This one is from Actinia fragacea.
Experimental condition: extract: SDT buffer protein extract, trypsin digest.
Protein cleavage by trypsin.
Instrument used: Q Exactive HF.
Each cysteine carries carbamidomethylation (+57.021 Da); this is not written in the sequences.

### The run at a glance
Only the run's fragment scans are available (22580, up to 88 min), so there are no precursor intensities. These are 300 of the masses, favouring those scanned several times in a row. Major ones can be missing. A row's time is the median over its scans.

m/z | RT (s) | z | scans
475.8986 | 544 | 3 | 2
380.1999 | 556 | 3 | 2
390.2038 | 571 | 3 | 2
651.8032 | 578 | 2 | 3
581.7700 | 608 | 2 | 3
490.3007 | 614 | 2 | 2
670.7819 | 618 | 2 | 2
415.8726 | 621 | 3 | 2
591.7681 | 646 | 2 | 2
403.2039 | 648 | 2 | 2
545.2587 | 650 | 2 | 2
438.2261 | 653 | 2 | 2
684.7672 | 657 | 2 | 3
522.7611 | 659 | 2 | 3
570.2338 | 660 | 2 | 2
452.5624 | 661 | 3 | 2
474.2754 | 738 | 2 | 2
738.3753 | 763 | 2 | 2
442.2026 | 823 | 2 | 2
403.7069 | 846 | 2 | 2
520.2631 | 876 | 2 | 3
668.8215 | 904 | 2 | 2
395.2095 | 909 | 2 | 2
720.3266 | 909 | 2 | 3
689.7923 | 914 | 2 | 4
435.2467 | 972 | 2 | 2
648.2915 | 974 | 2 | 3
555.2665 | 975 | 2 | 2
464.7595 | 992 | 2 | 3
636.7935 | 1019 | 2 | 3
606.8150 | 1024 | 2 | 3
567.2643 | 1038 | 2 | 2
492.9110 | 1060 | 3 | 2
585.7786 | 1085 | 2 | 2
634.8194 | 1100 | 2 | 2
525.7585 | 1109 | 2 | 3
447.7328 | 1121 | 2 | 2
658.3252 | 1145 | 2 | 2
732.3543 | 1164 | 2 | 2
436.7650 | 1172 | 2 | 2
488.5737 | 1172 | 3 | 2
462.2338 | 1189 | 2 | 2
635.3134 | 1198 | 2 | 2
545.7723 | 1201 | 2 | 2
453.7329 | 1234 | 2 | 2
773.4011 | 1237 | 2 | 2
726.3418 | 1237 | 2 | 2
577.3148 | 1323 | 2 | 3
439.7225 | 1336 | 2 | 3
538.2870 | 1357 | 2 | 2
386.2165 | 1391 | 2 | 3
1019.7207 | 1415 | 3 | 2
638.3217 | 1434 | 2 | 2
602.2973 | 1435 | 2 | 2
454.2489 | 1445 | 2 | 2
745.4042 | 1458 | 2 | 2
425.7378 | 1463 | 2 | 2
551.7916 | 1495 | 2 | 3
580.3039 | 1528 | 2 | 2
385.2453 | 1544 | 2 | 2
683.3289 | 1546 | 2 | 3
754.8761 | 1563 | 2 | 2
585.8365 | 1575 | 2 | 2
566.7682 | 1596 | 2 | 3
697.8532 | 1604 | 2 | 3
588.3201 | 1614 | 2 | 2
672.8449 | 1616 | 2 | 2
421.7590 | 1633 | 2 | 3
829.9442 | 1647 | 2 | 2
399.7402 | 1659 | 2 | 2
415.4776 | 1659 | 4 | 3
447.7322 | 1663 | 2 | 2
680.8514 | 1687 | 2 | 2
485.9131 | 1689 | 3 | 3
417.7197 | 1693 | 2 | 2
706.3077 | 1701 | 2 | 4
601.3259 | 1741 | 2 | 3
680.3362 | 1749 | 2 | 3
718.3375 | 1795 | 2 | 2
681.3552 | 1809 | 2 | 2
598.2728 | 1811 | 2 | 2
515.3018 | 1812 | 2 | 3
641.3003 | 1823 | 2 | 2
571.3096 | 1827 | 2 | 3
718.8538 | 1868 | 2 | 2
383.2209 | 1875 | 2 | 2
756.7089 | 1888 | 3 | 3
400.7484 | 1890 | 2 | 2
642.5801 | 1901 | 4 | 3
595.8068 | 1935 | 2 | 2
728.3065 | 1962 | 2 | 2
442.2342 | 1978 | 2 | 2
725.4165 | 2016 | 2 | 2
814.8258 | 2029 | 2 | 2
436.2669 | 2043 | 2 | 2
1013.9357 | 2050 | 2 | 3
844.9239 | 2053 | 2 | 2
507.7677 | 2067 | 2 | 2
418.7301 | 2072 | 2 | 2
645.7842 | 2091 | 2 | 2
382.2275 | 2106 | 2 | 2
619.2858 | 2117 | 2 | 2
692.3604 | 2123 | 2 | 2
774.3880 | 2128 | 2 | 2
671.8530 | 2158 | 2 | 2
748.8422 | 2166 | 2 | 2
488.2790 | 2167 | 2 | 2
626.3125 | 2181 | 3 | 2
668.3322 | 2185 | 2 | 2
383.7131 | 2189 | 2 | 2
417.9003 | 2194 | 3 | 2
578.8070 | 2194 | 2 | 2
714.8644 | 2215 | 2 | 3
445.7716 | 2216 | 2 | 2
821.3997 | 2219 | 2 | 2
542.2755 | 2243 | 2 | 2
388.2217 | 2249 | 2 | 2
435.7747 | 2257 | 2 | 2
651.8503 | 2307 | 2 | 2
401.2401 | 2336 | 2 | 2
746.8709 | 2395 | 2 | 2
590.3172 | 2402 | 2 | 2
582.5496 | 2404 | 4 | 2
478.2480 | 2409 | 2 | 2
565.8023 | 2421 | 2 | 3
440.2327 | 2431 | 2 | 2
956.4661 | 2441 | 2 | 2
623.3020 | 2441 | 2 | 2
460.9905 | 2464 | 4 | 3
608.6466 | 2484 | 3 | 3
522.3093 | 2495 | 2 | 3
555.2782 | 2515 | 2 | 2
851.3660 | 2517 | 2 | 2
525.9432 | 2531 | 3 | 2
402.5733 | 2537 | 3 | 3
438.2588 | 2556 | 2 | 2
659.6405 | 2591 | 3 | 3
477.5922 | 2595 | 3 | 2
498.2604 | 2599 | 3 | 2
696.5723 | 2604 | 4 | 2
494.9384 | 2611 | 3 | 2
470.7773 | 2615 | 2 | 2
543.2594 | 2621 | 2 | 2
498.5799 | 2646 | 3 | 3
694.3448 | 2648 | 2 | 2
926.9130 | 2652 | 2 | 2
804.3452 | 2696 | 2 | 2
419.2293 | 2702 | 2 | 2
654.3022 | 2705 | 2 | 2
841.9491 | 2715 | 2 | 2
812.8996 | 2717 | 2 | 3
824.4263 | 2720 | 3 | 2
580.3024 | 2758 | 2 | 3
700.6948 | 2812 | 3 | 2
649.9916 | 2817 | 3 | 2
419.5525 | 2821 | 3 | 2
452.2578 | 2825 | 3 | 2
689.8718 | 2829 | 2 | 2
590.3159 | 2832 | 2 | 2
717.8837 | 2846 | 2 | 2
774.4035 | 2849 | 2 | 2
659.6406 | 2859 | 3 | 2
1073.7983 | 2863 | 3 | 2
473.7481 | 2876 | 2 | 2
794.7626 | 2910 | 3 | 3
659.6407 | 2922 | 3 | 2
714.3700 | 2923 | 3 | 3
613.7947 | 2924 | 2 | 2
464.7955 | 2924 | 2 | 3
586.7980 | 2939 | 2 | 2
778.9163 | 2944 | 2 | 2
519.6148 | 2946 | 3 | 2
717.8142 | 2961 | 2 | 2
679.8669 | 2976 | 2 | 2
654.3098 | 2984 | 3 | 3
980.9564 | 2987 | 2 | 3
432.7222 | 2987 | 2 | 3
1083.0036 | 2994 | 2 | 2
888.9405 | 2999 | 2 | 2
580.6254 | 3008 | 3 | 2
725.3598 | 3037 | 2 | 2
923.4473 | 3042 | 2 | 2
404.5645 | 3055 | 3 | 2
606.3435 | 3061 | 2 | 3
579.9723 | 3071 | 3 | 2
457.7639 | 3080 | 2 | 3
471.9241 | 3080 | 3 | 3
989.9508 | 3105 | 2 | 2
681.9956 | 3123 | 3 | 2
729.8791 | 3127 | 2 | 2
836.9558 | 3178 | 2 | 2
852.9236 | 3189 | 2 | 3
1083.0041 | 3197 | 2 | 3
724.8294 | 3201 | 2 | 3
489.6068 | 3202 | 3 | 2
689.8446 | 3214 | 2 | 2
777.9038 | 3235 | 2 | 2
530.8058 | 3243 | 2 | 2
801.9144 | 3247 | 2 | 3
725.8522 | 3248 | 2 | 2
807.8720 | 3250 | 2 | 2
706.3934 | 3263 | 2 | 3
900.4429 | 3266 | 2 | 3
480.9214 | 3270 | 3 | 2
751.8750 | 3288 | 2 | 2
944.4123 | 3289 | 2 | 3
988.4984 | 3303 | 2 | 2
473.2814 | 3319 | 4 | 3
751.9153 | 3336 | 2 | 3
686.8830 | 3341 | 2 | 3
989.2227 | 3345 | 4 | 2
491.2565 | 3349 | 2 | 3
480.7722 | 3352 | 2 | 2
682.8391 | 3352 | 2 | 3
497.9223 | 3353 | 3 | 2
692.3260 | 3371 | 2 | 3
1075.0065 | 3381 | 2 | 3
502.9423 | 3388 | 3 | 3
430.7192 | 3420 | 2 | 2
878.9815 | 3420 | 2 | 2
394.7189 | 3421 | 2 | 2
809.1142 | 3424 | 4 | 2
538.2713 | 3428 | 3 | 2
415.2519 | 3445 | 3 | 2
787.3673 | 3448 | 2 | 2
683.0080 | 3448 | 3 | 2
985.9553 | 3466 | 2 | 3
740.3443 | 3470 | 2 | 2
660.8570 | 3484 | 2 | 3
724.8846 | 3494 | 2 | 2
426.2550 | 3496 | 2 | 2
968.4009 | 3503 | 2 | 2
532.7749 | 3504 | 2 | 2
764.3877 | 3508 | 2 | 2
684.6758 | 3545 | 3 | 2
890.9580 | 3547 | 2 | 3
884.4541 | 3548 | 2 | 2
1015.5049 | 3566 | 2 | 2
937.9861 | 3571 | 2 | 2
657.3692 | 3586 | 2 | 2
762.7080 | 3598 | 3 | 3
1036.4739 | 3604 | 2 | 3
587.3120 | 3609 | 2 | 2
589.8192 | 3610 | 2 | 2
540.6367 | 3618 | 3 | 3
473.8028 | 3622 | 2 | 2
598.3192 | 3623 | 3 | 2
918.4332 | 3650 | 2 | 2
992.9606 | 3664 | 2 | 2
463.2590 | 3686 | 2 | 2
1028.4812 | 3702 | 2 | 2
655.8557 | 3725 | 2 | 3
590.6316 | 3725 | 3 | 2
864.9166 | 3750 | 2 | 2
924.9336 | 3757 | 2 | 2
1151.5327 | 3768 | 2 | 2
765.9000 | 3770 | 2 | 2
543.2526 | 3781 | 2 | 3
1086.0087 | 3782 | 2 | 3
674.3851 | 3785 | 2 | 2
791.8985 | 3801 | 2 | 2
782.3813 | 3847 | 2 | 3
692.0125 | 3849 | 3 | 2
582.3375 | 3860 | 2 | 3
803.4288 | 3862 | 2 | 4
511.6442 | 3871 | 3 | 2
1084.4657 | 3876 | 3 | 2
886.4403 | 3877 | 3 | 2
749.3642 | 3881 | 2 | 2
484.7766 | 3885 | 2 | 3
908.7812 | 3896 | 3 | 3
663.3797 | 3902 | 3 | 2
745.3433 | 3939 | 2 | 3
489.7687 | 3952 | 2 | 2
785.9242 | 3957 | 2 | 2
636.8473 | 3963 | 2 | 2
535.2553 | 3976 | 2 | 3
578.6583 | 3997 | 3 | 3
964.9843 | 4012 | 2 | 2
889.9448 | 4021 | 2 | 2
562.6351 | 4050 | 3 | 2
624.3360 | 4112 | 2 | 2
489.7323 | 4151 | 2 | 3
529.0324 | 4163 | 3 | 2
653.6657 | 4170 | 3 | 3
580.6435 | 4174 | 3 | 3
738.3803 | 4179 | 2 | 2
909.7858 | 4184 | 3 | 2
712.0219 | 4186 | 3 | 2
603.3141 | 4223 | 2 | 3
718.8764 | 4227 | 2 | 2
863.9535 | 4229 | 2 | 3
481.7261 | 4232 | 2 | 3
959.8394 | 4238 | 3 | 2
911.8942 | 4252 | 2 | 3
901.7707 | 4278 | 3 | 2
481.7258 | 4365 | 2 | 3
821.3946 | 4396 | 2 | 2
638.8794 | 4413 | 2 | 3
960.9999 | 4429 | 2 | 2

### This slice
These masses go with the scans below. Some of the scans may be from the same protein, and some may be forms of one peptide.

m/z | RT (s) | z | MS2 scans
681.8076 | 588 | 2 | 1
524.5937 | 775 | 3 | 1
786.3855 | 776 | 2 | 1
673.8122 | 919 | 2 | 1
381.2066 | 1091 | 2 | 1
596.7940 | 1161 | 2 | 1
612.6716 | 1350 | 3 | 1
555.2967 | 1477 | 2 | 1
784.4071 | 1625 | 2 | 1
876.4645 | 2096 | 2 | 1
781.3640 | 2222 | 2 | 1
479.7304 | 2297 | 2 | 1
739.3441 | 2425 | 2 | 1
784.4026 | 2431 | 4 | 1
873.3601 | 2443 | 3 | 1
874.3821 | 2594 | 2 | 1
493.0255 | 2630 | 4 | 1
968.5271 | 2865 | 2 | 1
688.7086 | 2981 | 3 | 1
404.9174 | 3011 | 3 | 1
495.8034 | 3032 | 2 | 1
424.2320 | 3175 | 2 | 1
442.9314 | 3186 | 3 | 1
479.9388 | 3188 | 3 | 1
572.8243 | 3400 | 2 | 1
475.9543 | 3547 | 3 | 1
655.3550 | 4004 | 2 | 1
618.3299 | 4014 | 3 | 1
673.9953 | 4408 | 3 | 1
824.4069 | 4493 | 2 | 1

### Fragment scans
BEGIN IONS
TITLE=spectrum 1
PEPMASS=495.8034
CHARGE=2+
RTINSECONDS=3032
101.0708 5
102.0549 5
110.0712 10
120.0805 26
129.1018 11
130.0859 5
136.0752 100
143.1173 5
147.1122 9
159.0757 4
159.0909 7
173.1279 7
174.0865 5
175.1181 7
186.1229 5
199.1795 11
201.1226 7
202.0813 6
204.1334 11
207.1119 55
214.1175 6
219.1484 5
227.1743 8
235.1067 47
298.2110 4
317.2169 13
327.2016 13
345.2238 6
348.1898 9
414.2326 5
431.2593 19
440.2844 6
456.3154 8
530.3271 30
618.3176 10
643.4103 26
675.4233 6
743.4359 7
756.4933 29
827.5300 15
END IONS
Fragment assignments:
y1 +K	147.1122
y2 +G	204.1334
y3 +L	317.2169
y4 +N	431.2593
y5 +V	530.3271
y6 +L	643.4103
y7 +L	756.4933
y8 +A	827.5300
b2 +YA	235.1067
b3 +L	348.1898
y1-H2O	129.1018
y1-NH3	130.0859
y2-H2O	186.1229
y4-NH3	414.2326
a2	207.1119
LL-CO internal	199.1795
VN internal	214.1175
LL internal	227.1743
ALL internal	298.2110
LVN internal	327.2016
LLVN internal	440.2844
immonium Y	136.0752
ID: YALLVNLGK
Assignment confidence: 0.99
Runners-up: n/a
Protein: U5 small nuclear ribonucleoprotein 200 kDa helicase (LOC116302199, A0A6P8IKU8, Actinia tenebrosa)

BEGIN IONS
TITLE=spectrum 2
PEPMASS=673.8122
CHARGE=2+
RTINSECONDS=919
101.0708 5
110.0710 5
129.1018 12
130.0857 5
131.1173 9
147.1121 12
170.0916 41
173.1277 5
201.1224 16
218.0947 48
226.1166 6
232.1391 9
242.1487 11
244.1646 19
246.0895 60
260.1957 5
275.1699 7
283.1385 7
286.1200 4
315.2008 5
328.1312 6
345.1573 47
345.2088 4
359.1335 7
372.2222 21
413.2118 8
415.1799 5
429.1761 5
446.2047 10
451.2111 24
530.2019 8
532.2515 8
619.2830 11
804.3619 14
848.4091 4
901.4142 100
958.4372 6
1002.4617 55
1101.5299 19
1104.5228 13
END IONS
Fragment assignments:
y1 +K	147.1121
y2 +Q	275.1699
y3 +P	372.2222
y4 +C	532.2515
y5 +S	619.2830
y7 +GQ	804.3619
y8 +P	901.4142
y8++	451.2111
y9 +T	1002.4617
y10 +V	1101.5299
b2 +NM	246.0895
b3 +V	345.1573
b4 +T	446.2047
y1-H2O	129.1018
y1-NH3	130.0857
b3-NH3	328.1312
b4-NH3	429.1761
a2	218.0947
VT-CO internal	173.1277
VT internal	201.1224
PQ internal	226.1166
PGQ internal	283.1385
PGQSC internal	530.2019
immonium Q	101.0708
ID: NMVTPGQSCPQK
Assignment confidence: 0.99
Runners-up: n/a
Protein: Fructose-bisphosphate aldolase (LOC116288771, A0A6P8H7K2, Actinia tenebrosa)

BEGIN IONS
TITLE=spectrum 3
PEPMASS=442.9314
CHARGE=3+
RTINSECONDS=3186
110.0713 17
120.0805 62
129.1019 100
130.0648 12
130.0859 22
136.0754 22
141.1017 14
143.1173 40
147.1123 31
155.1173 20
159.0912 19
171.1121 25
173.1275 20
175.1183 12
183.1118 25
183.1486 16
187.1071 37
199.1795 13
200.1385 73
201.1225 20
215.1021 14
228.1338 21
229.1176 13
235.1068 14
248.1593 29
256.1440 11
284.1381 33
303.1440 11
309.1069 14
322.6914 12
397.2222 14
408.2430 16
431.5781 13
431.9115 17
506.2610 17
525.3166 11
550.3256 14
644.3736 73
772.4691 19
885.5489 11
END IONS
Fragment assignments:
y1 +K	147.1123
y2 +T	248.1593
y5 +PWI	644.3736
y5++	322.6914
y6 +K	772.4691
y7 +L	885.5489
y9++ +DV	550.3256
b2 +NL	228.1338
y1-H2O	129.1019
y1-NH3	130.0859
a2	200.1385
PWI internal	397.2222
LKPW internal	525.3166
immonium W	159.0912
ID: NLDVLKPWITK
Assignment confidence: 0.99
Runners-up: n/a
Protein: Serine/arginine repetitive matrix protein 1 (LOC116302289, A0A6P8IKF5, Actinia tenebrosa)

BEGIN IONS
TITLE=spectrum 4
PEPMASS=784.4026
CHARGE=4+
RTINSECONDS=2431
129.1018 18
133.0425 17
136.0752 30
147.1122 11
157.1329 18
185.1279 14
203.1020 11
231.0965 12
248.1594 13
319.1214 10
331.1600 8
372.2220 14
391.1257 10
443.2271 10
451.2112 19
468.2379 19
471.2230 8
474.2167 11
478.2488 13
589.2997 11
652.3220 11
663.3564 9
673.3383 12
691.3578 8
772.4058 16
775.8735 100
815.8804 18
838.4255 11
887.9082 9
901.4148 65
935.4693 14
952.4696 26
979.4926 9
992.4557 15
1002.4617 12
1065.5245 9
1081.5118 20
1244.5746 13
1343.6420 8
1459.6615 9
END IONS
Fragment assignments:
y1 +K	147.1122
y3 +PQ	372.2220
y8	901.4148
y8++	451.2112
y9 +T	1002.4617
b2 +AL	185.1279
b6	673.3383
b7 +V	772.4058
b8 +Y	935.4693
b8++	468.2379
b10++ +LE	589.2997
y1-H2O	129.1018
a2	157.1329
immonium C(cam)	133.0425
immonium Y	136.0752
ID: ALVDHHVYLEGTLLKPN[Deamidated]MVTPGQSCPQK selected as M+1
Assignment confidence: 0.75
Runners-up: ALVDHHVYLEGTLLKPNMVTPGQSCPQK selected as M+2 - 0.15
The extra dalton could be deamidation or an isotope peak.
Protein: Fructose-bisphosphate aldolase (LOC116288771, A0A6P8H7K2, Actinia tenebrosa)

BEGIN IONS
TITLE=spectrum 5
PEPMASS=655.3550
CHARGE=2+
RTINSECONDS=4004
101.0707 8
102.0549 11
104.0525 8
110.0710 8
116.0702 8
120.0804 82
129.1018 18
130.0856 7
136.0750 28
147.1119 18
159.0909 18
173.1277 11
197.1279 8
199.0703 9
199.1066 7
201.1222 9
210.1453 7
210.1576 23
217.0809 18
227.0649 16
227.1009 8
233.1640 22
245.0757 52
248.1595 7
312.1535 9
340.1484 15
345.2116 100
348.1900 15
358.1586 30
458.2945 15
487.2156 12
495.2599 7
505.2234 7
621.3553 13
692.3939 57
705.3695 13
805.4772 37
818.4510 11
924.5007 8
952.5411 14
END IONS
Fragment assignments:
y1 +K	147.1119
y2 +T	248.1595
y3 +P	345.2116
y4 +L	458.2945
y5 +Y	621.3553
y6 +A	692.3939
y7 +I	805.4772
y8 +F	952.5411
b2 +ED	245.0757
b3 +L	358.1586
b4 +F	505.2234
y1-H2O	129.1018
y1-NH3	130.0856
b2-H2O	227.0649
b3-H2O	340.1484
b4-H2O	487.2156
a1	102.0549
a2	217.0809
PT internal	199.1066
IAY internal	348.1900
FIAY internal	495.2599
immonium F	120.0804
immonium Y	136.0750
ID: EDLFIAYLPTK
Assignment confidence: 0.99
Runners-up: n/a
Protein: phosphoethanolamine N-methyltransferase (LOC116291760, A0A6P8HIY7, Actinia tenebrosa)

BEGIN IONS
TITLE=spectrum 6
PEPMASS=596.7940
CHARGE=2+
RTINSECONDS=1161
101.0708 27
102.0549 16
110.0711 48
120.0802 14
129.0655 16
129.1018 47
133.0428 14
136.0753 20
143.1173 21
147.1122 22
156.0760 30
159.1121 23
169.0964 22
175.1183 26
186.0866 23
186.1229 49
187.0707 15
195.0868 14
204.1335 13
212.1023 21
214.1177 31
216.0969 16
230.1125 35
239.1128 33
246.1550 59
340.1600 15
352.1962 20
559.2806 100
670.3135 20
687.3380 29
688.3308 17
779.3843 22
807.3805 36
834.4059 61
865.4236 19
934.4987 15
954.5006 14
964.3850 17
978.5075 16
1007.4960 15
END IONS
Fragment assignments:
y1 +K	147.1122
y2 +G	204.1335
y8	807.3805
y10 +SL	1007.4960
b2 +AN	186.0866
y1-H2O	129.1018
y2-H2O	186.1229
ID: ANSLSNLDSSGK
Assignment confidence: 0.90
Runners-up: n/a
Protein: Endoplasmic reticulum junction formation protein lunapark (LOC116302941, A0A6P8INY7, Actinia tenebrosa)

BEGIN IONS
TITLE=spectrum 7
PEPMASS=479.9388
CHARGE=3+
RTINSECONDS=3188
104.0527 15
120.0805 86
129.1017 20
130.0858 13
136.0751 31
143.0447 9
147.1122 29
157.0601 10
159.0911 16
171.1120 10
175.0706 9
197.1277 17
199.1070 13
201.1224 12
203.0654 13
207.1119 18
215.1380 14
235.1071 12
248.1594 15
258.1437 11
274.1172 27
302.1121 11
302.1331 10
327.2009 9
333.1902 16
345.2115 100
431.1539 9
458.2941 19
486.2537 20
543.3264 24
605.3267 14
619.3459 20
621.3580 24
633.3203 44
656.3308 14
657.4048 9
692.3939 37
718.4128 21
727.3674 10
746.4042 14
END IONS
Compared with scan 5, the neutral mass is about 128.10 Da heavier. Recurring here: scan 5's y1, y2, y3, y4, y5 and y6. Moved by the same mass: that scan's b3 to 486.2537 (b4 here), b4 to 633.3203 (b5 here).
Fragment assignments:
y1 +K	147.1122
y2 +T	248.1594
y3 +P	345.2115
y4 +L	458.2941
y5 +Y	621.3580
y6 +A	692.3939
b2 +KE	258.1437
b4 +DL	486.2537
b5 +F	633.3203
b6 +I	746.4042
y1-H2O	129.1017
y1-NH3	130.0858
y3-H2O	327.2009
a5	605.3267
a6	718.4128
PT-CO internal	171.1120
PT internal	199.1070
AY-CO internal	207.1119
AY internal	235.1071
immonium F	120.0805
immonium Y	136.0751
ID: KEDLFIAYLPTK
Assignment confidence: 0.99
Runners-up: n/a
Protein: phosphoethanolamine N-methyltransferase (LOC116291760, A0A6P8HIY7, Actinia tenebrosa)

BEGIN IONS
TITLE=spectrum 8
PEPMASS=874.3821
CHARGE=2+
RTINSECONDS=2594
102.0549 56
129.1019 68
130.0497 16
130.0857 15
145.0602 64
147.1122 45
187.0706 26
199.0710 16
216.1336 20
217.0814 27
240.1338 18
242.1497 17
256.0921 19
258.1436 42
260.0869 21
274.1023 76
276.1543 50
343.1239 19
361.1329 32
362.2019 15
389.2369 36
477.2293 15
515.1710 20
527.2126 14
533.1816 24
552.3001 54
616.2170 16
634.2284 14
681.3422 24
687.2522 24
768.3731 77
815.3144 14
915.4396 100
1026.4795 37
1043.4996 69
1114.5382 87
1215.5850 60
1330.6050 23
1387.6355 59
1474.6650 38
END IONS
Fragment assignments:
y1 +K	147.1122
y2 +E	276.1543
y3 +I	389.2369
y4 +Y	552.3001
y5 +E	681.3422
y6 +S	768.3731
y7 +F	915.4396
y8 +Q	1043.4996
y9 +A	1114.5382
y10 +T	1215.5850
y11 +D	1330.6050
y12 +G	1387.6355
y13 +S	1474.6650
b2 +SG	145.0602
b3 +E	274.1023
b4 +S	361.1329
b6 +GD	533.1816
b7 +T	634.2284
y1-H2O	129.1019
y1-NH3	130.0857
y2-H2O	258.1436
y8-NH3	1026.4795
b3-H2O	256.0921
b4-H2O	343.1239
b6-H2O	515.1710
b7-H2O	616.2170
b8-H2O	687.2522
b9-H2O	815.3144
GE internal	187.0706
ES-H2O internal	199.0710
ES internal	217.0814
SGD internal	260.0869
FSEY internal	527.2126
immonium E	102.0549
ID: SGESGDTAQFSEYIEK
Assignment confidence: 0.99
Runners-up: n/a
Protein: Proteasome subunit beta (LOC116289355, A0A6P8HAD0, Actinia tenebrosa)

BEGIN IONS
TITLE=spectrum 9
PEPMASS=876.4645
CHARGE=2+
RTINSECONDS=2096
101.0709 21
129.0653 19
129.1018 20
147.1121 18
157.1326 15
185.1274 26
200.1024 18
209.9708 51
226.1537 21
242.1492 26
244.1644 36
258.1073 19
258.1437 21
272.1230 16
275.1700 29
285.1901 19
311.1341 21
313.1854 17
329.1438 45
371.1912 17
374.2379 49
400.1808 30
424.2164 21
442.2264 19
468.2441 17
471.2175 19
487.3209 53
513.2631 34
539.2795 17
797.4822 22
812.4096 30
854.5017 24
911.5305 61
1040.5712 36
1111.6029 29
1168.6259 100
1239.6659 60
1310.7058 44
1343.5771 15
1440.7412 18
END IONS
Fragment assignments:
y1 +K	147.1121
y2 +Q	275.1700
y3 +V	374.2379
y4 +I	487.3209
y7 +PNV	797.4822
y8 +G	854.5017
y9 +G	911.5305
y10 +E	1040.5712
y11 +A	1111.6029
y12 +G	1168.6259
y13 +A	1239.6659
y14 +A	1310.7058
b2 +LA	185.1274
b3 +G	242.1492
b4 +A	313.1854
b5 +E	442.2264
b6 +A	513.2631
y1-H2O	129.1018
y2-NH3	258.1437
b5-H2O	424.2164
a2	157.1326
a4	285.1901
AG internal	129.0653
AGA internal	200.1024
GAE internal	258.1073
AEA internal	272.1230
AGAE internal	329.1438
immonium Q	101.0709
ID: LAGAEAAGAEGGPNVIVQK
Assignment confidence: 0.99
Runners-up: n/a
Protein: Rho GDP-dissociation inhibitor 3 (LOC116295375, A0A6P8HUR1, Actinia tenebrosa)

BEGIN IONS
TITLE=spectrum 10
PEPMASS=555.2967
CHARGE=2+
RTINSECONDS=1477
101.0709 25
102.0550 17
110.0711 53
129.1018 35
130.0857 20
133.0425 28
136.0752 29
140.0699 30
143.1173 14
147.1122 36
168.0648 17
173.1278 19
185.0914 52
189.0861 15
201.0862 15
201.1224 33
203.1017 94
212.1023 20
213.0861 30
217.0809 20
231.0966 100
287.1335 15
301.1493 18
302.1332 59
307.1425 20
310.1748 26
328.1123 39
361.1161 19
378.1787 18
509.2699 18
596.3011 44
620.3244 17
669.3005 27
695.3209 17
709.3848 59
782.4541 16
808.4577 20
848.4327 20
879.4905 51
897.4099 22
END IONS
Fragment assignments:
y1 +K	147.1122
y2 +Y	310.1748
y4 +AQ	509.2699
y5 +S	596.3011
y6 +L	709.3848
y7 +V	808.4577
y8 +A	879.4905
b2 +TE	231.0966
b3 +A	302.1332
y1-H2O	129.1018
y1-NH3	130.0857
b2-H2O	213.0861
a2	203.1017
LS-CO internal	173.1278
EA internal	201.0862
LS internal	201.1224
SAQ internal	287.1335
immonium Q	101.0709
immonium E	102.0550
immonium Y	136.0752
ID: TEAVLSAQYK
Assignment confidence: 0.99
Runners-up: n/a
Protein: Fructose-bisphosphate aldolase (LOC116288771, A0A6P8H7K2, Actinia tenebrosa)

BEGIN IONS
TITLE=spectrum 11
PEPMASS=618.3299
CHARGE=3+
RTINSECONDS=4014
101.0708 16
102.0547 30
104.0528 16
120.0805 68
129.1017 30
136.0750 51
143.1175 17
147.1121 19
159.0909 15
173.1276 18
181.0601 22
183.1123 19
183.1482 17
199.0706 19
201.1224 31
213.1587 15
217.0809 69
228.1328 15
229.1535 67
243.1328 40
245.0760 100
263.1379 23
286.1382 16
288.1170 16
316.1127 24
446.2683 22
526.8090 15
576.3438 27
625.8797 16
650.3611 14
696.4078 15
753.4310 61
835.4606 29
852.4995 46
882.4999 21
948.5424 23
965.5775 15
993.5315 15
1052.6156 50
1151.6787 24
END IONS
Fragment assignments:
y4	446.2683
y6 +HL	696.4078
y7 +G	753.4310
y8 +V	852.4995
y9 +L	965.5775
y10 +S	1052.6156
y10++	526.8090
y11 +V	1151.6787
y11++	576.3438
y12++ +V	625.8797
b2 +DE	245.0760
b3 +A	316.1127
y8-NH3	835.4606
y9-NH3	948.5424
a2	217.0809
a3	288.1170
SL-CO internal	173.1276
SL-H2O internal	183.1123
SL internal	201.1224
LV internal	213.1587
GEV internal	286.1382
immonium E	102.0547
ID: DEATGEVVSLVGHLGTIR
Assignment confidence: 0.99
Runners-up: n/a
Protein: U5 small nuclear ribonucleoprotein 200 kDa helicase (LOC116302199, A0A6P8IKU8, Actinia tenebrosa)

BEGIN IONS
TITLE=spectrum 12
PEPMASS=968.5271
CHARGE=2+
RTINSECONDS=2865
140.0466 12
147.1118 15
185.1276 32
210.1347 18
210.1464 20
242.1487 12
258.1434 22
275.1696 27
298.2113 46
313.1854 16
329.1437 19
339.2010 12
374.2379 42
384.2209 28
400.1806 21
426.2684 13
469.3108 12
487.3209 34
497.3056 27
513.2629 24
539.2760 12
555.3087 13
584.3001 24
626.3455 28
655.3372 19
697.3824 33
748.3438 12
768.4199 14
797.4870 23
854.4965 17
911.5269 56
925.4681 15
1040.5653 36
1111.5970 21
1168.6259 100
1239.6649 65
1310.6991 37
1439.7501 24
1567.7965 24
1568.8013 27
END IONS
Compared with scan 9, this peptide measures about 184.13 Da heavier. Shared peaks include that scan's y7, y8, y9, y10, y11, y12, y13 and y14. Moved by the same mass: scan 9's b3 to 426.2684 (b5 here), b4 to 497.3056 (b6 here), b5 to 626.3455 (b7 here), b6 to 697.3824 (b8 here).
Fragment assignments:
y1 +K	147.1118
y2 +Q	275.1696
y3 +V	374.2379
y4 +I	487.3209
y7 +PNV	797.4870
y8 +G	854.4965
y9 +G	911.5269
y10 +E	1040.5653
y11 +A	1111.5970
y12 +G	1168.6259
y13 +A	1239.6649
y14 +A	1310.6991
y15 +E	1439.7501
y17 +GA	1567.7965
b2 +AL	185.1276
b3 +L	298.2113
b5 +AG	426.2684
b6 +A	497.3056
b7 +E	626.3455
b8 +A	697.3824
b9 +A	768.4199
y2-NH3	258.1434
y4-H2O	469.3108
LAG internal	242.1487
LAGA internal	313.1854
AGAE internal	329.1437
y17 isotope	1568.8013
ID: ALLAGAEAAGAEGGPNVIVQK
Assignment confidence: 0.99
Runners-up: n/a
Protein: Rho GDP-dissociation inhibitor 3 (LOC116295375, A0A6P8HUR1, Actinia tenebrosa)

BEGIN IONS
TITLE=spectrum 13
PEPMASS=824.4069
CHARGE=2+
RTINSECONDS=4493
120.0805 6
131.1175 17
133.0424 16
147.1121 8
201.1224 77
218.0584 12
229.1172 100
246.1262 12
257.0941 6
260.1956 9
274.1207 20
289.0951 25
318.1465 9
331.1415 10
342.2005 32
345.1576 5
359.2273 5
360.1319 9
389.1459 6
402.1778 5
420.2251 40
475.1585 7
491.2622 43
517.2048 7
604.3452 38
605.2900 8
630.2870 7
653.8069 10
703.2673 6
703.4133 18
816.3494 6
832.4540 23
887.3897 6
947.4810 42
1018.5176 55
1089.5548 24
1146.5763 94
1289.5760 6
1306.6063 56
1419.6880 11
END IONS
Fragment assignments:
y1 +K	147.1121
y2 +L	260.1956
y3 +C	420.2251
y4 +A	491.2622
y5 +L	604.3452
y6 +V	703.4133
y7 +E	832.4540
y8 +D	947.4810
y9 +A	1018.5176
y10 +A	1089.5548
y11 +G	1146.5763
y12 +C	1306.6063
y12++	653.8069
y13 +L	1419.6880
b2 +DI	229.1172
b3 +L	342.2005
b6 +CGA	630.2870
b8 +AD	816.3494
y12-NH3	1289.5760
a2	201.1224
CG internal	218.0584
LC-CO internal	246.1262
LC internal	274.1207
CGA internal	289.0951
LCG internal	331.1415
LAC internal	345.1576
CGAA internal	360.1319
LCGA internal	402.1778
immonium C(cam)	133.0424
ID: DILCGAADEVLACLK
Assignment confidence: 0.99
Runners-up: n/a
Protein: U5 small nuclear ribonucleoprotein 200 kDa helicase (LOC116302199, A0A6P8IKU8, Actinia tenebrosa)

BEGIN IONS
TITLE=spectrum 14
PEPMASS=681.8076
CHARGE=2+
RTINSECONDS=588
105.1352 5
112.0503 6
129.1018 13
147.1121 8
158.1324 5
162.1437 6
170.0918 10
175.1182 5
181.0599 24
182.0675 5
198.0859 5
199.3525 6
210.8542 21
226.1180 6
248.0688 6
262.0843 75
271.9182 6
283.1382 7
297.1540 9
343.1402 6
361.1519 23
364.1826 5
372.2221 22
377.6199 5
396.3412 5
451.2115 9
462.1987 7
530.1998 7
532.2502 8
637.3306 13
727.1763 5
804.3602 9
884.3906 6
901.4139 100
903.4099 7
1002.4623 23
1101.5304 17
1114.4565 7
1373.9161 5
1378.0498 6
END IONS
Compared with scan 2, this peptide measures about 15.99 Da heavier. Shared peaks include that scan's y1, y3, y4, y7, y8, y8++, y9 and y10. Shifted by that mass: scan 2's b2 to 262.0843, b3 to 361.1519, b4 to 462.1987.
Fragment assignments:
y1 +K	147.1121
y3 +PQ	372.2221
y4 +C	532.2502
y7 +GQS	804.3602
y8 +P	901.4139
y8++	451.2115
y9 +T	1002.4623
y10 +V	1101.5304
b2 +NM[Oxidation]	262.0843
b3 +V	361.1519
b4 +T	462.1987
y1-H2O	129.1018
y8-NH3	884.3906
b2-CH4SO	198.0859
b3-CH4SO	297.1540
b3-H2O	343.1402
PQ internal	226.1180
SC internal	248.0688
PGQ internal	283.1382
PGQSC internal	530.1998
ID: NM[Oxidation]VTPGQSCPQK
Assignment confidence: 0.99
Runners-up: n/a
Protein: Fructose-bisphosphate aldolase (LOC116288771, A0A6P8H7K2, Actinia tenebrosa)

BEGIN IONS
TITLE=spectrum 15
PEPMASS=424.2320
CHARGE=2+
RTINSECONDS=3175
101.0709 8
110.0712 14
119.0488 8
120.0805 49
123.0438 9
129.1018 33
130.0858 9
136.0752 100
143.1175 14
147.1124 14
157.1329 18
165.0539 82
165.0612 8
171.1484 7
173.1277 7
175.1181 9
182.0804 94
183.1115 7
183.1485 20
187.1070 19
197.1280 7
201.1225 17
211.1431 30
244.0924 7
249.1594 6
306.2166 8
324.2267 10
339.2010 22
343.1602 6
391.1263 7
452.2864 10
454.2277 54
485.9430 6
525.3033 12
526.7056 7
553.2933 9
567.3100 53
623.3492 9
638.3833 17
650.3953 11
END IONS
Fragment assignments: -
ID: no confident match

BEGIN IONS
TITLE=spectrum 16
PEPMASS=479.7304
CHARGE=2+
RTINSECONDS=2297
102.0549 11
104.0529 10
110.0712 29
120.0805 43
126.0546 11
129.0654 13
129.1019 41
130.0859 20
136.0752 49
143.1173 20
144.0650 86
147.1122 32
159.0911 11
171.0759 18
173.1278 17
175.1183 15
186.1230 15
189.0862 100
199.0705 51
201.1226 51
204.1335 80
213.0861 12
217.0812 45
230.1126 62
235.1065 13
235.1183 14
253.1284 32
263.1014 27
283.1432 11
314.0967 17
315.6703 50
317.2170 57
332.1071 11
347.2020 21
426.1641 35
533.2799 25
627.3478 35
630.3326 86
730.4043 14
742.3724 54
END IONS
Fragment assignments:
y1 +K	147.1122
y2 +G	204.1335
y3 +L	317.2170
y5 +FY	627.3478
y6 +D	742.3724
b2 +DT	217.0812
b3 +D	332.1071
y1-H2O	129.1019
y1-NH3	130.0859
y2-H2O	186.1230
b2-H2O	199.0705
b3-H2O	314.0967
a2	189.0862
DF-CO internal	235.1065
DF internal	263.1014
DFY internal	426.1641
immonium F	120.0805
immonium Y	136.0752
ID: DTDFYLGK
Assignment confidence: 0.99
Runners-up: n/a
Protein: Large ribosomal subunit protein eL33 (LOC116289970, A0A6P8HJL8, Actinia tenebrosa)

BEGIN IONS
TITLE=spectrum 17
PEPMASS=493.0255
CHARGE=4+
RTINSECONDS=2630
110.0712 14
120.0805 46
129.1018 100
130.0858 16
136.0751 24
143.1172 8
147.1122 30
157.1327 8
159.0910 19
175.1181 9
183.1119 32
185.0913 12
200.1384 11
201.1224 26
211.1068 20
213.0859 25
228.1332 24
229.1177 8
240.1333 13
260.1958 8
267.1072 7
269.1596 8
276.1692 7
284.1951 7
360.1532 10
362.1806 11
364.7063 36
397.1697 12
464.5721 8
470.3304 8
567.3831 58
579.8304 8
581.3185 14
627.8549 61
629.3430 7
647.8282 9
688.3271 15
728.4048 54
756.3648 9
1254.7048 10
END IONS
Fragment assignments:
y1 +K	147.1122
y2 +I	260.1958
y4 +PL	470.3304
y5 +P	567.3831
y5++	284.1951
y11	1254.7048
y11++	627.8549
y15+++	581.3185
b2 +LN	228.1332
y1-H2O	129.1018
y1-NH3	130.0858
b2-NH3	211.1068
a2	200.1384
PS internal	185.0913
PD internal	213.0859
FK internal	276.1692
PDF internal	360.1532
PPSD internal	397.1697
PPSDYK internal	688.3271
immonium F	120.0805
immonium Y	136.0751
ID: LNPDFKPPSDYKPPLIK
Assignment confidence: 0.90
Runners-up: n/a
Protein: Branchpoint-bridging protein (LOC116298489, A0A6P8IBH1, Actinia tenebrosa)

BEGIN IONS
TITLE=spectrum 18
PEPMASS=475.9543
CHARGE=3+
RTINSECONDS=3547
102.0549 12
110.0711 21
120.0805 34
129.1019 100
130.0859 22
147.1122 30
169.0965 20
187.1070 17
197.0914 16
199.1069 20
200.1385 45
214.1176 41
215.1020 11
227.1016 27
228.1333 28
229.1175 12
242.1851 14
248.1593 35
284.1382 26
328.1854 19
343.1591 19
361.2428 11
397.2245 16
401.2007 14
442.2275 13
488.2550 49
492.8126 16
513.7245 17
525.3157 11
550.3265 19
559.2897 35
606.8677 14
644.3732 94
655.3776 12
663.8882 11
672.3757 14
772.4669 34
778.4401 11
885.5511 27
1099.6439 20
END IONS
Relative to scan 3, the neutral mass is about 99.07 Da heavier. Shared peaks include that scan's y1, y2, y5, y6, y7 and y9++.
Fragment assignments:
y1 +K	147.1122
y2 +T	248.1593
y3 +I	361.2428
y5 +PW	644.3732
y6 +K	772.4669
y7 +L	885.5511
y8++ +V	492.8126
y9 +D	1099.6439
y9++	550.3265
y10++ +L	606.8677
y11++ +N	663.8882
b2 +VN	214.1176
b4 +LD	442.2275
y1-H2O	129.1019
y1-NH3	130.0859
y11-NH3++	655.3776
b2-NH3	197.0914
DV-CO internal	187.1070
NL-CO internal	200.1385
DV internal	215.1020
NL internal	228.1333
LD internal	229.1175
LK internal	242.1851
PW internal	284.1382
LDV internal	328.1854
NLD internal	343.1591
PWI internal	397.2245
LKPW internal	525.3157
ID: VNLDVLKPWITK
Assignment confidence: 0.99
Runners-up: n/a
Protein: Serine/arginine repetitive matrix protein 1 (LOC116302289, A0A6P8IKF5, Actinia tenebrosa)

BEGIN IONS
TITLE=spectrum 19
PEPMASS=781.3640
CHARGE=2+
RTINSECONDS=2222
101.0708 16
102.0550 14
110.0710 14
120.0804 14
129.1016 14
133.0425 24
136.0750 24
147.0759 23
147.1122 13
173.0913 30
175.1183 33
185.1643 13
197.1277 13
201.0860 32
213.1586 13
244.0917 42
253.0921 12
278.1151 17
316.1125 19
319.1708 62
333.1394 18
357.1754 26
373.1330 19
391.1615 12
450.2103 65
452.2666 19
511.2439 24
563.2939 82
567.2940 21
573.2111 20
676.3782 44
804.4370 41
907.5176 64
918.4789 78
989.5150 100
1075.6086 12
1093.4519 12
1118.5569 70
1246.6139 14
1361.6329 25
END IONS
Fragment assignments:
y1 +R	175.1183
y3 +GS	319.1708
y4 +M	450.2103
y5 +L	563.2939
y6 +I	676.3782
y7 +Q	804.4370
y8 +N	918.4789
y9 +A	989.5150
y10 +E	1118.5569
y11 +Q	1246.6139
y12 +D	1361.6329
b2 +AE	201.0860
b3 +D	316.1125
b5 +QE	573.2111
a2	173.0913
DQ internal	244.0917
EDQ internal	373.1330
immonium Q	101.0708
immonium E	102.0550
ID: AEDQEANQILMGSR
Assignment confidence: 0.99
Runners-up: n/a
Protein: Universal stress protein A-like protein (LOC116304095, A0A6P8ITR2, Actinia tenebrosa)

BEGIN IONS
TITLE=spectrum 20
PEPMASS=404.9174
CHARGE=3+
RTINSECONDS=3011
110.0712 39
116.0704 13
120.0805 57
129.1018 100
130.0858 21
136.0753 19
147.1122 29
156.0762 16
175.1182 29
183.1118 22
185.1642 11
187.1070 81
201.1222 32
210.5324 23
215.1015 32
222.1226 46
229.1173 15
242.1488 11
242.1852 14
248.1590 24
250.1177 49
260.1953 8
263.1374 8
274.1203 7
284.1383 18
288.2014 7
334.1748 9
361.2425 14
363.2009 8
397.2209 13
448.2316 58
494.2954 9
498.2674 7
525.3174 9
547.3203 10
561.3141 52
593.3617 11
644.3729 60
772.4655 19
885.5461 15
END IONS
Relative to scan 3, this peptide measures about 114.04 Da lighter. The peaks in common include that scan's y1, y2, y5, y6 and y7.
Fragment assignments:
y1 +K	147.1122
y2 +T	248.1590
y3 +I	361.2425
y4 +W	547.3203
y5 +P	644.3729
y6 +K	772.4655
y7 +L	885.5461
b2 +LD	229.1173
y1-H2O	129.1018
y1-NH3	130.0858
y2-NH3++	116.0704
a2	201.1222
PWI internal	397.2209
PWIT internal	498.2674
LKPW internal	525.3174
ID: LDVLKPWITK
Assignment confidence: 0.99
Runners-up: n/a
Protein: Serine/arginine repetitive matrix protein 1 (LOC116302289, A0A6P8IKF5, Actinia tenebrosa)

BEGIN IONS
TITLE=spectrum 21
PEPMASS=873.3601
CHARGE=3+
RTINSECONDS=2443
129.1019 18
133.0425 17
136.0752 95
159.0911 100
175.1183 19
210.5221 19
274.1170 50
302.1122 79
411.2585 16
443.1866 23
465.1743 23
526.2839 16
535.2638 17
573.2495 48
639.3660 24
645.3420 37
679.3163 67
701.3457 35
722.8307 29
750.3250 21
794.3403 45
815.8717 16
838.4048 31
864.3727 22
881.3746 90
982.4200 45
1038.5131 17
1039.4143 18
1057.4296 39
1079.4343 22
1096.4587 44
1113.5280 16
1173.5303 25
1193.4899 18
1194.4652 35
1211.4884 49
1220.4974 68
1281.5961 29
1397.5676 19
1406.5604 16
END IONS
Fragment assignments: -
ID: no reliable match

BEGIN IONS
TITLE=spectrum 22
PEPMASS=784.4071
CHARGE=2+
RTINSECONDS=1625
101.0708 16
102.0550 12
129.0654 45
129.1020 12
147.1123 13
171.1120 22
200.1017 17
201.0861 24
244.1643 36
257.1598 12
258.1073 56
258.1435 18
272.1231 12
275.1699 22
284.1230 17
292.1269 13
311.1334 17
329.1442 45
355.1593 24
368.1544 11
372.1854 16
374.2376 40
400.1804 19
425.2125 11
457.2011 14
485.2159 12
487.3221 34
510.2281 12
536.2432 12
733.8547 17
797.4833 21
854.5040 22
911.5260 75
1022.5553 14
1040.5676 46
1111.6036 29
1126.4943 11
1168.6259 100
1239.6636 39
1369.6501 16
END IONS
Relative to scan 9, the neutral mass is about 184.11 Da lighter. Shared peaks include scan 9's y4, y7, y8, y9, y10, y11, y12 and y13. Moved by the same mass: scan 9's b4 to 129.0654 (b2 here), b5 to 258.1073 (b3 here), b6 to 329.1442 (b4 here).
Fragment assignments:
y1 +K	147.1123
y2 +Q	275.1699
y3 +V	374.2376
y4 +I	487.3221
y7 +PNV	797.4833
y8 +G	854.5040
y9 +G	911.5260
y10 +E	1040.5676
y11 +A	1111.6036
y12 +G	1168.6259
y13 +A	1239.6636
b2 +GA	129.0654
b3 +E	258.1073
b4 +A	329.1442
b5 +A	400.1804
b6 +G	457.2011
y1-H2O	129.1020
y2-H2O	257.1598
y2-NH3	258.1435
y10-H2O	1022.5553
b4-H2O	311.1334
b7-H2O	510.2281
a2	101.0708
a5	372.1854
AAG internal	200.1017
AE internal	201.0861
AEA internal	272.1231
immonium E	102.0550
ID: GAEAAGAEGGPNVIVQK
Assignment confidence: 0.99
Runners-up: n/a
Protein: Rho GDP-dissociation inhibitor 3 (LOC116295375, A0A6P8HUR1, Actinia tenebrosa)

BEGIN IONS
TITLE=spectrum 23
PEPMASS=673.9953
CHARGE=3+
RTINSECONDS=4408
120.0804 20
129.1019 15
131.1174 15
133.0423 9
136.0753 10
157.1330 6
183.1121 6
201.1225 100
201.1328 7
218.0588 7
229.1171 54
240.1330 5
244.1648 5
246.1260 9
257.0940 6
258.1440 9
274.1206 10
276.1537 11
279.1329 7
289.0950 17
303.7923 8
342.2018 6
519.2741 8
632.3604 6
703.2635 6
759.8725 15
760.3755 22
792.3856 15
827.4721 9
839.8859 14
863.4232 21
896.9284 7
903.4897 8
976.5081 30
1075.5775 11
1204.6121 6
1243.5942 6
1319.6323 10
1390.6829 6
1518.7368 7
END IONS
Relative to scan 13, the neutral mass is about 372.16 Da heavier. Recurring here: scan 13's b2 and b3. Moved by the same mass: that scan's y1 to 519.2741 (y4 here), y2 to 632.3604 (y5 here), y3 to 792.3856 (y6 here), y4 to 863.4232 (y7 here), y5 to 976.5081 (y8 here).
Fragment assignments:
y2 +EK	276.1537
y4 +KD	519.2741
y5 +L	632.3604
y6 +C	792.3856
y7 +A	863.4232
y8 +L	976.5081
y9 +V	1075.5775
y10 +E	1204.6121
y11 +D	1319.6323
y12 +A	1390.6829
y14 +GA	1518.7368
y14++	759.8725
y15++ +C	839.8859
b2 +DI	229.1171
b3 +L	342.2018
y1-H2O	129.1019
y2-H2O	258.1440
a2	201.1225
CG internal	218.0588
LC-CO internal	246.1260
LC internal	274.1206
CGA internal	289.0950
immonium C(cam)	133.0423
y14++ isotope	760.3755
ID: DILCGAADEVLACLKDEK
Assignment confidence: 0.99
Runners-up: n/a
Protein: U5 small nuclear ribonucleoprotein 200 kDa helicase (LOC116302199, A0A6P8IKU8, Actinia tenebrosa)

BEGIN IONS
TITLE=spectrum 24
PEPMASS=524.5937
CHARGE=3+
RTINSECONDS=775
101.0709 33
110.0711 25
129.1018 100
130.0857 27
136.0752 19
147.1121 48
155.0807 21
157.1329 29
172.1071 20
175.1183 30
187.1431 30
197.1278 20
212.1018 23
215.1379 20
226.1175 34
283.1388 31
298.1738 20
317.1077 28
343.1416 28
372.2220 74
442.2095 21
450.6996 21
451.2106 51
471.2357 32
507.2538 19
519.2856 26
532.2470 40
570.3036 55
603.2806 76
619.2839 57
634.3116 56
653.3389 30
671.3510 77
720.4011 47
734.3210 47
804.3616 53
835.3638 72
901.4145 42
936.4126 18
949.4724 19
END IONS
Compared with scan 2, the neutral mass is about 225.15 Da heavier. Shared peaks include that scan's y1, y3, y4, y5, y7, y8 and y8++. Moved by the same mass: scan 2's b2 to 471.2357 (b4 here), b3 to 570.3036 (b5 here), b4 to 671.3510 (b6 here).
Fragment assignments:
y1 +K	147.1121
y3 +PQ	372.2220
y4 +C	532.2470
y5 +S	619.2839
y7 +GQ	804.3616
y8 +P	901.4145
y8++	451.2106
b4	471.2357
b5 +V	570.3036
b6 +T	671.3510
y1-H2O	129.1018
y1-NH3	130.0857
y8-H2O++	442.2095
b6-H2O	653.3389
PGQ internal	283.1388
VTP internal	298.1738
PNM internal	343.1416
immonium Q	101.0709
ID: KPNMVTPGQSCPQK
Assignment confidence: 0.99
Runners-up: n/a
Protein: Fructose-bisphosphate aldolase (LOC116288771, A0A6P8H7K2, Actinia tenebrosa)

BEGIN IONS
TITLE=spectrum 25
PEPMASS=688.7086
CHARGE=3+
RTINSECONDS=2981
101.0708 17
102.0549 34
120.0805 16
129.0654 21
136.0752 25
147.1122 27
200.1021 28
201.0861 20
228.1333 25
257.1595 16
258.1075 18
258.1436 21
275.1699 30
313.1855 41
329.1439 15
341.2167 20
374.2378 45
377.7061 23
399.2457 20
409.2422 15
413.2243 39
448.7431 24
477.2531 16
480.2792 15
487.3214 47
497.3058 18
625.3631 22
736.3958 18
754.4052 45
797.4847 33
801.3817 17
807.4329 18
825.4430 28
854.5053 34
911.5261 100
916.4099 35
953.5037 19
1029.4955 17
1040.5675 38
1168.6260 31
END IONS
Against scan 12, the neutral mass is about 128.06 Da heavier. Shared peaks include scan 12's y2, y3, y4, y7, y8, y9, y10 and y12. Shifted by that mass: scan 12's b2 to 313.1855 (b3 here), b6 to 625.3631 (b7 here), b7 to 754.4052 (b8 here), b8 to 825.4430 (b9 here).
Fragment assignments:
y1 +K	147.1122
y2 +Q	275.1699
y3 +V	374.2378
y4 +I	487.3214
y7 +PNV	797.4847
y7++	399.2457
y8 +G	854.5053
y9 +G	911.5261
y10 +E	1040.5675
y12 +GA	1168.6260
b2 +QA	200.1021
b3 +L	313.1855
b5 +LA	497.3058
b7 +GA	625.3631
b8 +E	754.4052
b9 +A	825.4430
b11 +AG	953.5037
y2-H2O	257.1595
y2-NH3	258.1436
b4-NH3	409.2422
b5-NH3	480.2792
b8-H2O	736.3958
b9-H2O	807.4329
a1	101.0708
AG internal	129.0654
AE internal	201.0861
VQ internal	228.1333
GAE internal	258.1075
AGAE internal	329.1439
IVQ internal	341.2167
immonium E	102.0549
ID: QALLAGAEAAGAEGGPNVIVQK
Assignment confidence: 0.99
Runners-up: n/a
Protein: Rho GDP-dissociation inhibitor 3 (LOC116295375, A0A6P8HUR1, Actinia tenebrosa)

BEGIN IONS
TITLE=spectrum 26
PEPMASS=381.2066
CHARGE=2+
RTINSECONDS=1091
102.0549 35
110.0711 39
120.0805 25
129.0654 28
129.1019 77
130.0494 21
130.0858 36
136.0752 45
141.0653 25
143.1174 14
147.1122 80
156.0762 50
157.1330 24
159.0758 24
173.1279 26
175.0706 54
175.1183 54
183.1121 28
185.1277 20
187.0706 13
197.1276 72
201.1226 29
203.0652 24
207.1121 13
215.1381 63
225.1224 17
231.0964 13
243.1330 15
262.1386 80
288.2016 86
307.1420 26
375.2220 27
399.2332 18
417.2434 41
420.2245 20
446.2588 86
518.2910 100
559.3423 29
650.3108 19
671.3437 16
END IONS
Fragment assignments:
y1 +K	147.1122
y2 +D	262.1386
y3 +I	375.2220
y4 +A	446.2588
y5 +I	559.3423
b2 +DS	203.0652
y1-H2O	129.1019
y1-NH3	130.0858
a2	175.0706
ID: DSIAIDK
Assignment confidence: 0.98
Runners-up: n/a
Protein: Glyoxalase 3-like (LOC116288450, A0A6P8HEU5, Actinia tenebrosa)

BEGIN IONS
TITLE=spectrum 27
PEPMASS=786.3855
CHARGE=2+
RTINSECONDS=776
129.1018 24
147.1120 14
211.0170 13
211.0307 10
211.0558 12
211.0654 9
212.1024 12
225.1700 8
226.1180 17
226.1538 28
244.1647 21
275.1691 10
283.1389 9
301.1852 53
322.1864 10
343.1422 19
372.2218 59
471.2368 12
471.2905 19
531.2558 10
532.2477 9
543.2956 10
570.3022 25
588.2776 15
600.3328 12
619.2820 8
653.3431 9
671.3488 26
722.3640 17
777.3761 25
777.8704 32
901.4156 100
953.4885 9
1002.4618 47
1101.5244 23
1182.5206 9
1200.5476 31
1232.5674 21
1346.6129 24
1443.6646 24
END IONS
Same neutral mass as scan 24, in a different charge state and at about the same time. Shared peaks include that scan's b4, b5, b6, y1, y3, y4, y5 and y8.
Fragment assignments:
y1 +K	147.1120
y2 +Q	275.1691
y3 +P	372.2218
y4 +C	532.2477
y5 +S	619.2820
y8 +PGQ	901.4156
y9 +T	1002.4618
y10 +V	1101.5244
y11 +M	1232.5674
y12 +N	1346.6129
y13 +P	1443.6646
b2 +KP	226.1538
b4 +NM	471.2368
b5 +V	570.3022
b6 +T	671.3488
b9 +PGQ	953.4885
b11 +SC	1200.5476
y1-H2O	129.1018
b3-H2O	322.1864
b6-H2O	653.3431
b11-H2O	1182.5206
prec-H2O++	777.3761
prec-NH3++	777.8704
PN internal	212.1024
PQ internal	226.1180
PGQ internal	283.1389
PNM internal	343.1422
ID: KPNMVTPGQSCPQK
Assignment confidence: 0.99
Runners-up: n/a
Protein: Fructose-bisphosphate aldolase (LOC116288771, A0A6P8H7K2, Actinia tenebrosa)

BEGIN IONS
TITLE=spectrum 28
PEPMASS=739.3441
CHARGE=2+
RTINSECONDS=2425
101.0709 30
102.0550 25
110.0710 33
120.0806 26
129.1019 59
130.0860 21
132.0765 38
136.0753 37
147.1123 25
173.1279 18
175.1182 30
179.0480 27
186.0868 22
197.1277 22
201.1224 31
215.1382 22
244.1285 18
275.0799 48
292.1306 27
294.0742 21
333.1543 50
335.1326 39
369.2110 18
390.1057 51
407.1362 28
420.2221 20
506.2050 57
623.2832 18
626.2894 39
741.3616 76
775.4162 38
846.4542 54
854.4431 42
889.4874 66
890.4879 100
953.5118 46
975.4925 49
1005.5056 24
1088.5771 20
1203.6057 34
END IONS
Fragment assignments:
y1 +K	147.1123
y7	775.4162
y8 +A	846.4542
y9 +E	975.4925
y10 +L	1088.5771
y11 +D	1203.6057
b2 +NC	275.0799
b3 +D	390.1057
y1-H2O	129.1019
y1-NH3	130.0860
immonium E	102.0550
ID: NCDLEAGSEILEK
Assignment confidence: 0.99
Runners-up: n/a
Protein: Dysbindin-like (LOC116294566, A0A6P8HR44, Actinia tenebrosa)

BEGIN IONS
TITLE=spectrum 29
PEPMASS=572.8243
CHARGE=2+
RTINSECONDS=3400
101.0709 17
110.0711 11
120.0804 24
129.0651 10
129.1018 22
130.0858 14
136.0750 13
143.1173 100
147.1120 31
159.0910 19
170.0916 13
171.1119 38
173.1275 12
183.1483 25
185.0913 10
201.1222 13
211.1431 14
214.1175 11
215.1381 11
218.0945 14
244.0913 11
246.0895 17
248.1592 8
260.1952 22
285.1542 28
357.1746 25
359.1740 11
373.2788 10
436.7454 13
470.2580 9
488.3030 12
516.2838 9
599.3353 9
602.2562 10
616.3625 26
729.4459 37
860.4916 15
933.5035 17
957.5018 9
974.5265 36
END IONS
Fragment assignments:
y1 +K	147.1120
y2 +L	260.1952
y3 +I	373.2788
y4 +D	488.3030
y5 +Q	616.3625
y6 +I	729.4459
y7 +M	860.4916
y8 +N	974.5265
b2 +AV	171.1119
b3 +N	285.1542
y1-H2O	129.1018
y1-NH3	130.0858
y5-NH3	599.3353
y8-NH3	957.5018
a2	143.1173
VN internal	214.1175
NM-CO internal	218.0945
QD internal	244.0913
NM internal	246.0895
IQD internal	357.1746
NMI internal	359.1740
IQDI internal	470.2580
immonium Q	101.0709
ID: AVNMIQDILK
Assignment confidence: 0.99
Runners-up: n/a
Protein: Branchpoint-bridging protein (LOC116298489, A0A6P8IBH1, Actinia tenebrosa)

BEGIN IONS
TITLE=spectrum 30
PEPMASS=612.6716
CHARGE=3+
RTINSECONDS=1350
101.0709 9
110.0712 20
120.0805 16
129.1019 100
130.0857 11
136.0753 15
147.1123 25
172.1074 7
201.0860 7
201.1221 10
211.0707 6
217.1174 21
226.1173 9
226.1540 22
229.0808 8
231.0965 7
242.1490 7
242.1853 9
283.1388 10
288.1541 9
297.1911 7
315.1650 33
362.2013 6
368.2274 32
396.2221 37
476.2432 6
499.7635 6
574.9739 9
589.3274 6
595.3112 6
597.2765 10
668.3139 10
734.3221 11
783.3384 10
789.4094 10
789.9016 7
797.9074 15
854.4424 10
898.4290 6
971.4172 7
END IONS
Fragment assignments: -
ID: unknown

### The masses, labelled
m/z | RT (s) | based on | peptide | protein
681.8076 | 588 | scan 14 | NM[Oxidation]VTPGQSCPQK | Fructose-bisphosphate aldolase (A0A6P8H7K2)
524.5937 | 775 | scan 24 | KPNMVTPGQSCPQK | Fructose-bisphosphate aldolase (A0A6P8H7K2)
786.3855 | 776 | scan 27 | KPNMVTPGQSCPQK | Fructose-bisphosphate aldolase (A0A6P8H7K2)
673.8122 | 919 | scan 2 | NMVTPGQSCPQK | Fructose-bisphosphate aldolase (A0A6P8H7K2)
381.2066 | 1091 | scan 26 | DSIAIDK | Glyoxalase 3-like (A0A6P8HEU5)
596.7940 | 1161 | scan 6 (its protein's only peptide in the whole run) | ANSLSNLDSSGK | Endoplasmic reticulum junction formation protein lunapark (A0A6P8INY7) (rests on one peptide)
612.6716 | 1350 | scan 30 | no label | -
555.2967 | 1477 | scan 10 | TEAVLSAQYK | Fructose-bisphosphate aldolase (A0A6P8H7K2)
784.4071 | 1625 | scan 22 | GAEAAGAEGGPNVIVQK | Rho GDP-dissociation inhibitor 3 (A0A6P8HUR1)
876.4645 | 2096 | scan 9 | LAGAEAAGAEGGPNVIVQK | Rho GDP-dissociation inhibitor 3 (A0A6P8HUR1)
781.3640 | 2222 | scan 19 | AEDQEANQILMGSR | Universal stress protein A-like protein (A0A6P8ITR2)
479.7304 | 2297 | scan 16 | DTDFYLGK | Large ribosomal subunit protein eL33 (A0A6P8HJL8)
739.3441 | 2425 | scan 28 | NCDLEAGSEILEK | Dysbindin-like (A0A6P8HR44)
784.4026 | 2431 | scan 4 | ALVDHHVYLEGTLLKPN[Deamidated]MVTPGQSCPQK selected as M+1 (uncertain) | Fructose-bisphosphate aldolase (A0A6P8H7K2)
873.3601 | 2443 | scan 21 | no label | -
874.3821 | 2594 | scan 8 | SGESGDTAQFSEYIEK | Proteasome subunit beta (A0A6P8HAD0)
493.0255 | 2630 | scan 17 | LNPDFKPPSDYKPPLIK | Branchpoint-bridging protein (A0A6P8IBH1)
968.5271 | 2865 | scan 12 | ALLAGAEAAGAEGGPNVIVQK | Rho GDP-dissociation inhibitor 3 (A0A6P8HUR1)
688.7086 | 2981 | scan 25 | QALLAGAEAAGAEGGPNVIVQK | Rho GDP-dissociation inhibitor 3 (A0A6P8HUR1)
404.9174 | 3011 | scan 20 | LDVLKPWITK | Serine/arginine repetitive matrix protein 1 (A0A6P8IKF5)
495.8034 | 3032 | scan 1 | YALLVNLGK | U5 small nuclear ribonucleoprotein 200 kDa helicase (A0A6P8IKU8)
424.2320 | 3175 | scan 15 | no label | -
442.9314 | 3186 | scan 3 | NLDVLKPWITK | Serine/arginine repetitive matrix protein 1 (A0A6P8IKF5)
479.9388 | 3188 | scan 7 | KEDLFIAYLPTK | phosphoethanolamine N-methyltransferase (A0A6P8HIY7)
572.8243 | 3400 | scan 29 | AVNMIQDILK | Branchpoint-bridging protein (A0A6P8IBH1)
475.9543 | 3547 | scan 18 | VNLDVLKPWITK | Serine/arginine repetitive matrix protein 1 (A0A6P8IKF5)
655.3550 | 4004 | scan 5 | EDLFIAYLPTK | phosphoethanolamine N-methyltransferase (A0A6P8HIY7)
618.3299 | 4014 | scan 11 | DEATGEVVSLVGHLGTIR | U5 small nuclear ribonucleoprotein 200 kDa helicase (A0A6P8IKU8)
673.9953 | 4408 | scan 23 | DILCGAADEVLACLKDEK | U5 small nuclear ribonucleoprotein 200 kDa helicase (A0A6P8IKU8)
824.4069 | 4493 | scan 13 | DILCGAADEVLACLK | U5 small nuclear ribonucleoprotein 200 kDa helicase (A0A6P8IKU8)

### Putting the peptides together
- Scans 1, 11, 13 and 23: 4 peptides of U5 small nuclear ribonucleoprotein 200 kDa helicase (LOC116302199, A0A6P8IKU8, Actinia tenebrosa). These scans cover residues 34-51, 129-146 and 168-176 of its 2131 residues.
- Scans 2, 4, 10, 14, 24 and 27: 4 peptides of Fructose-bisphosphate aldolase (LOC116288771, A0A6P8H7K2, Actinia tenebrosa). These scans cover residues 203-240 of its 359 residues.
- Scans 3, 18 and 20: 3 peptides of Serine/arginine repetitive matrix protein 1 (LOC116302289, A0A6P8IKF5, Actinia tenebrosa). These scans cover residues 44-55 of its 1340 residues.
- Scans 5 and 7: 2 peptides of phosphoethanolamine N-methyltransferase (LOC116291760, A0A6P8HIY7, Actinia tenebrosa). These scans cover residues 185-196 of its 276 residues.
- Scans 9, 12, 22 and 25: 4 peptides of Rho GDP-dissociation inhibitor 3 (LOC116295375, A0A6P8HUR1, Actinia tenebrosa). These scans cover residues 49-70 of its 198 residues.
- Scans 17 and 29: 2 peptides of Branchpoint-bridging protein (LOC116298489, A0A6P8IBH1, Actinia tenebrosa). These scans cover residues 152-168 and 254-263 of its 567 residues.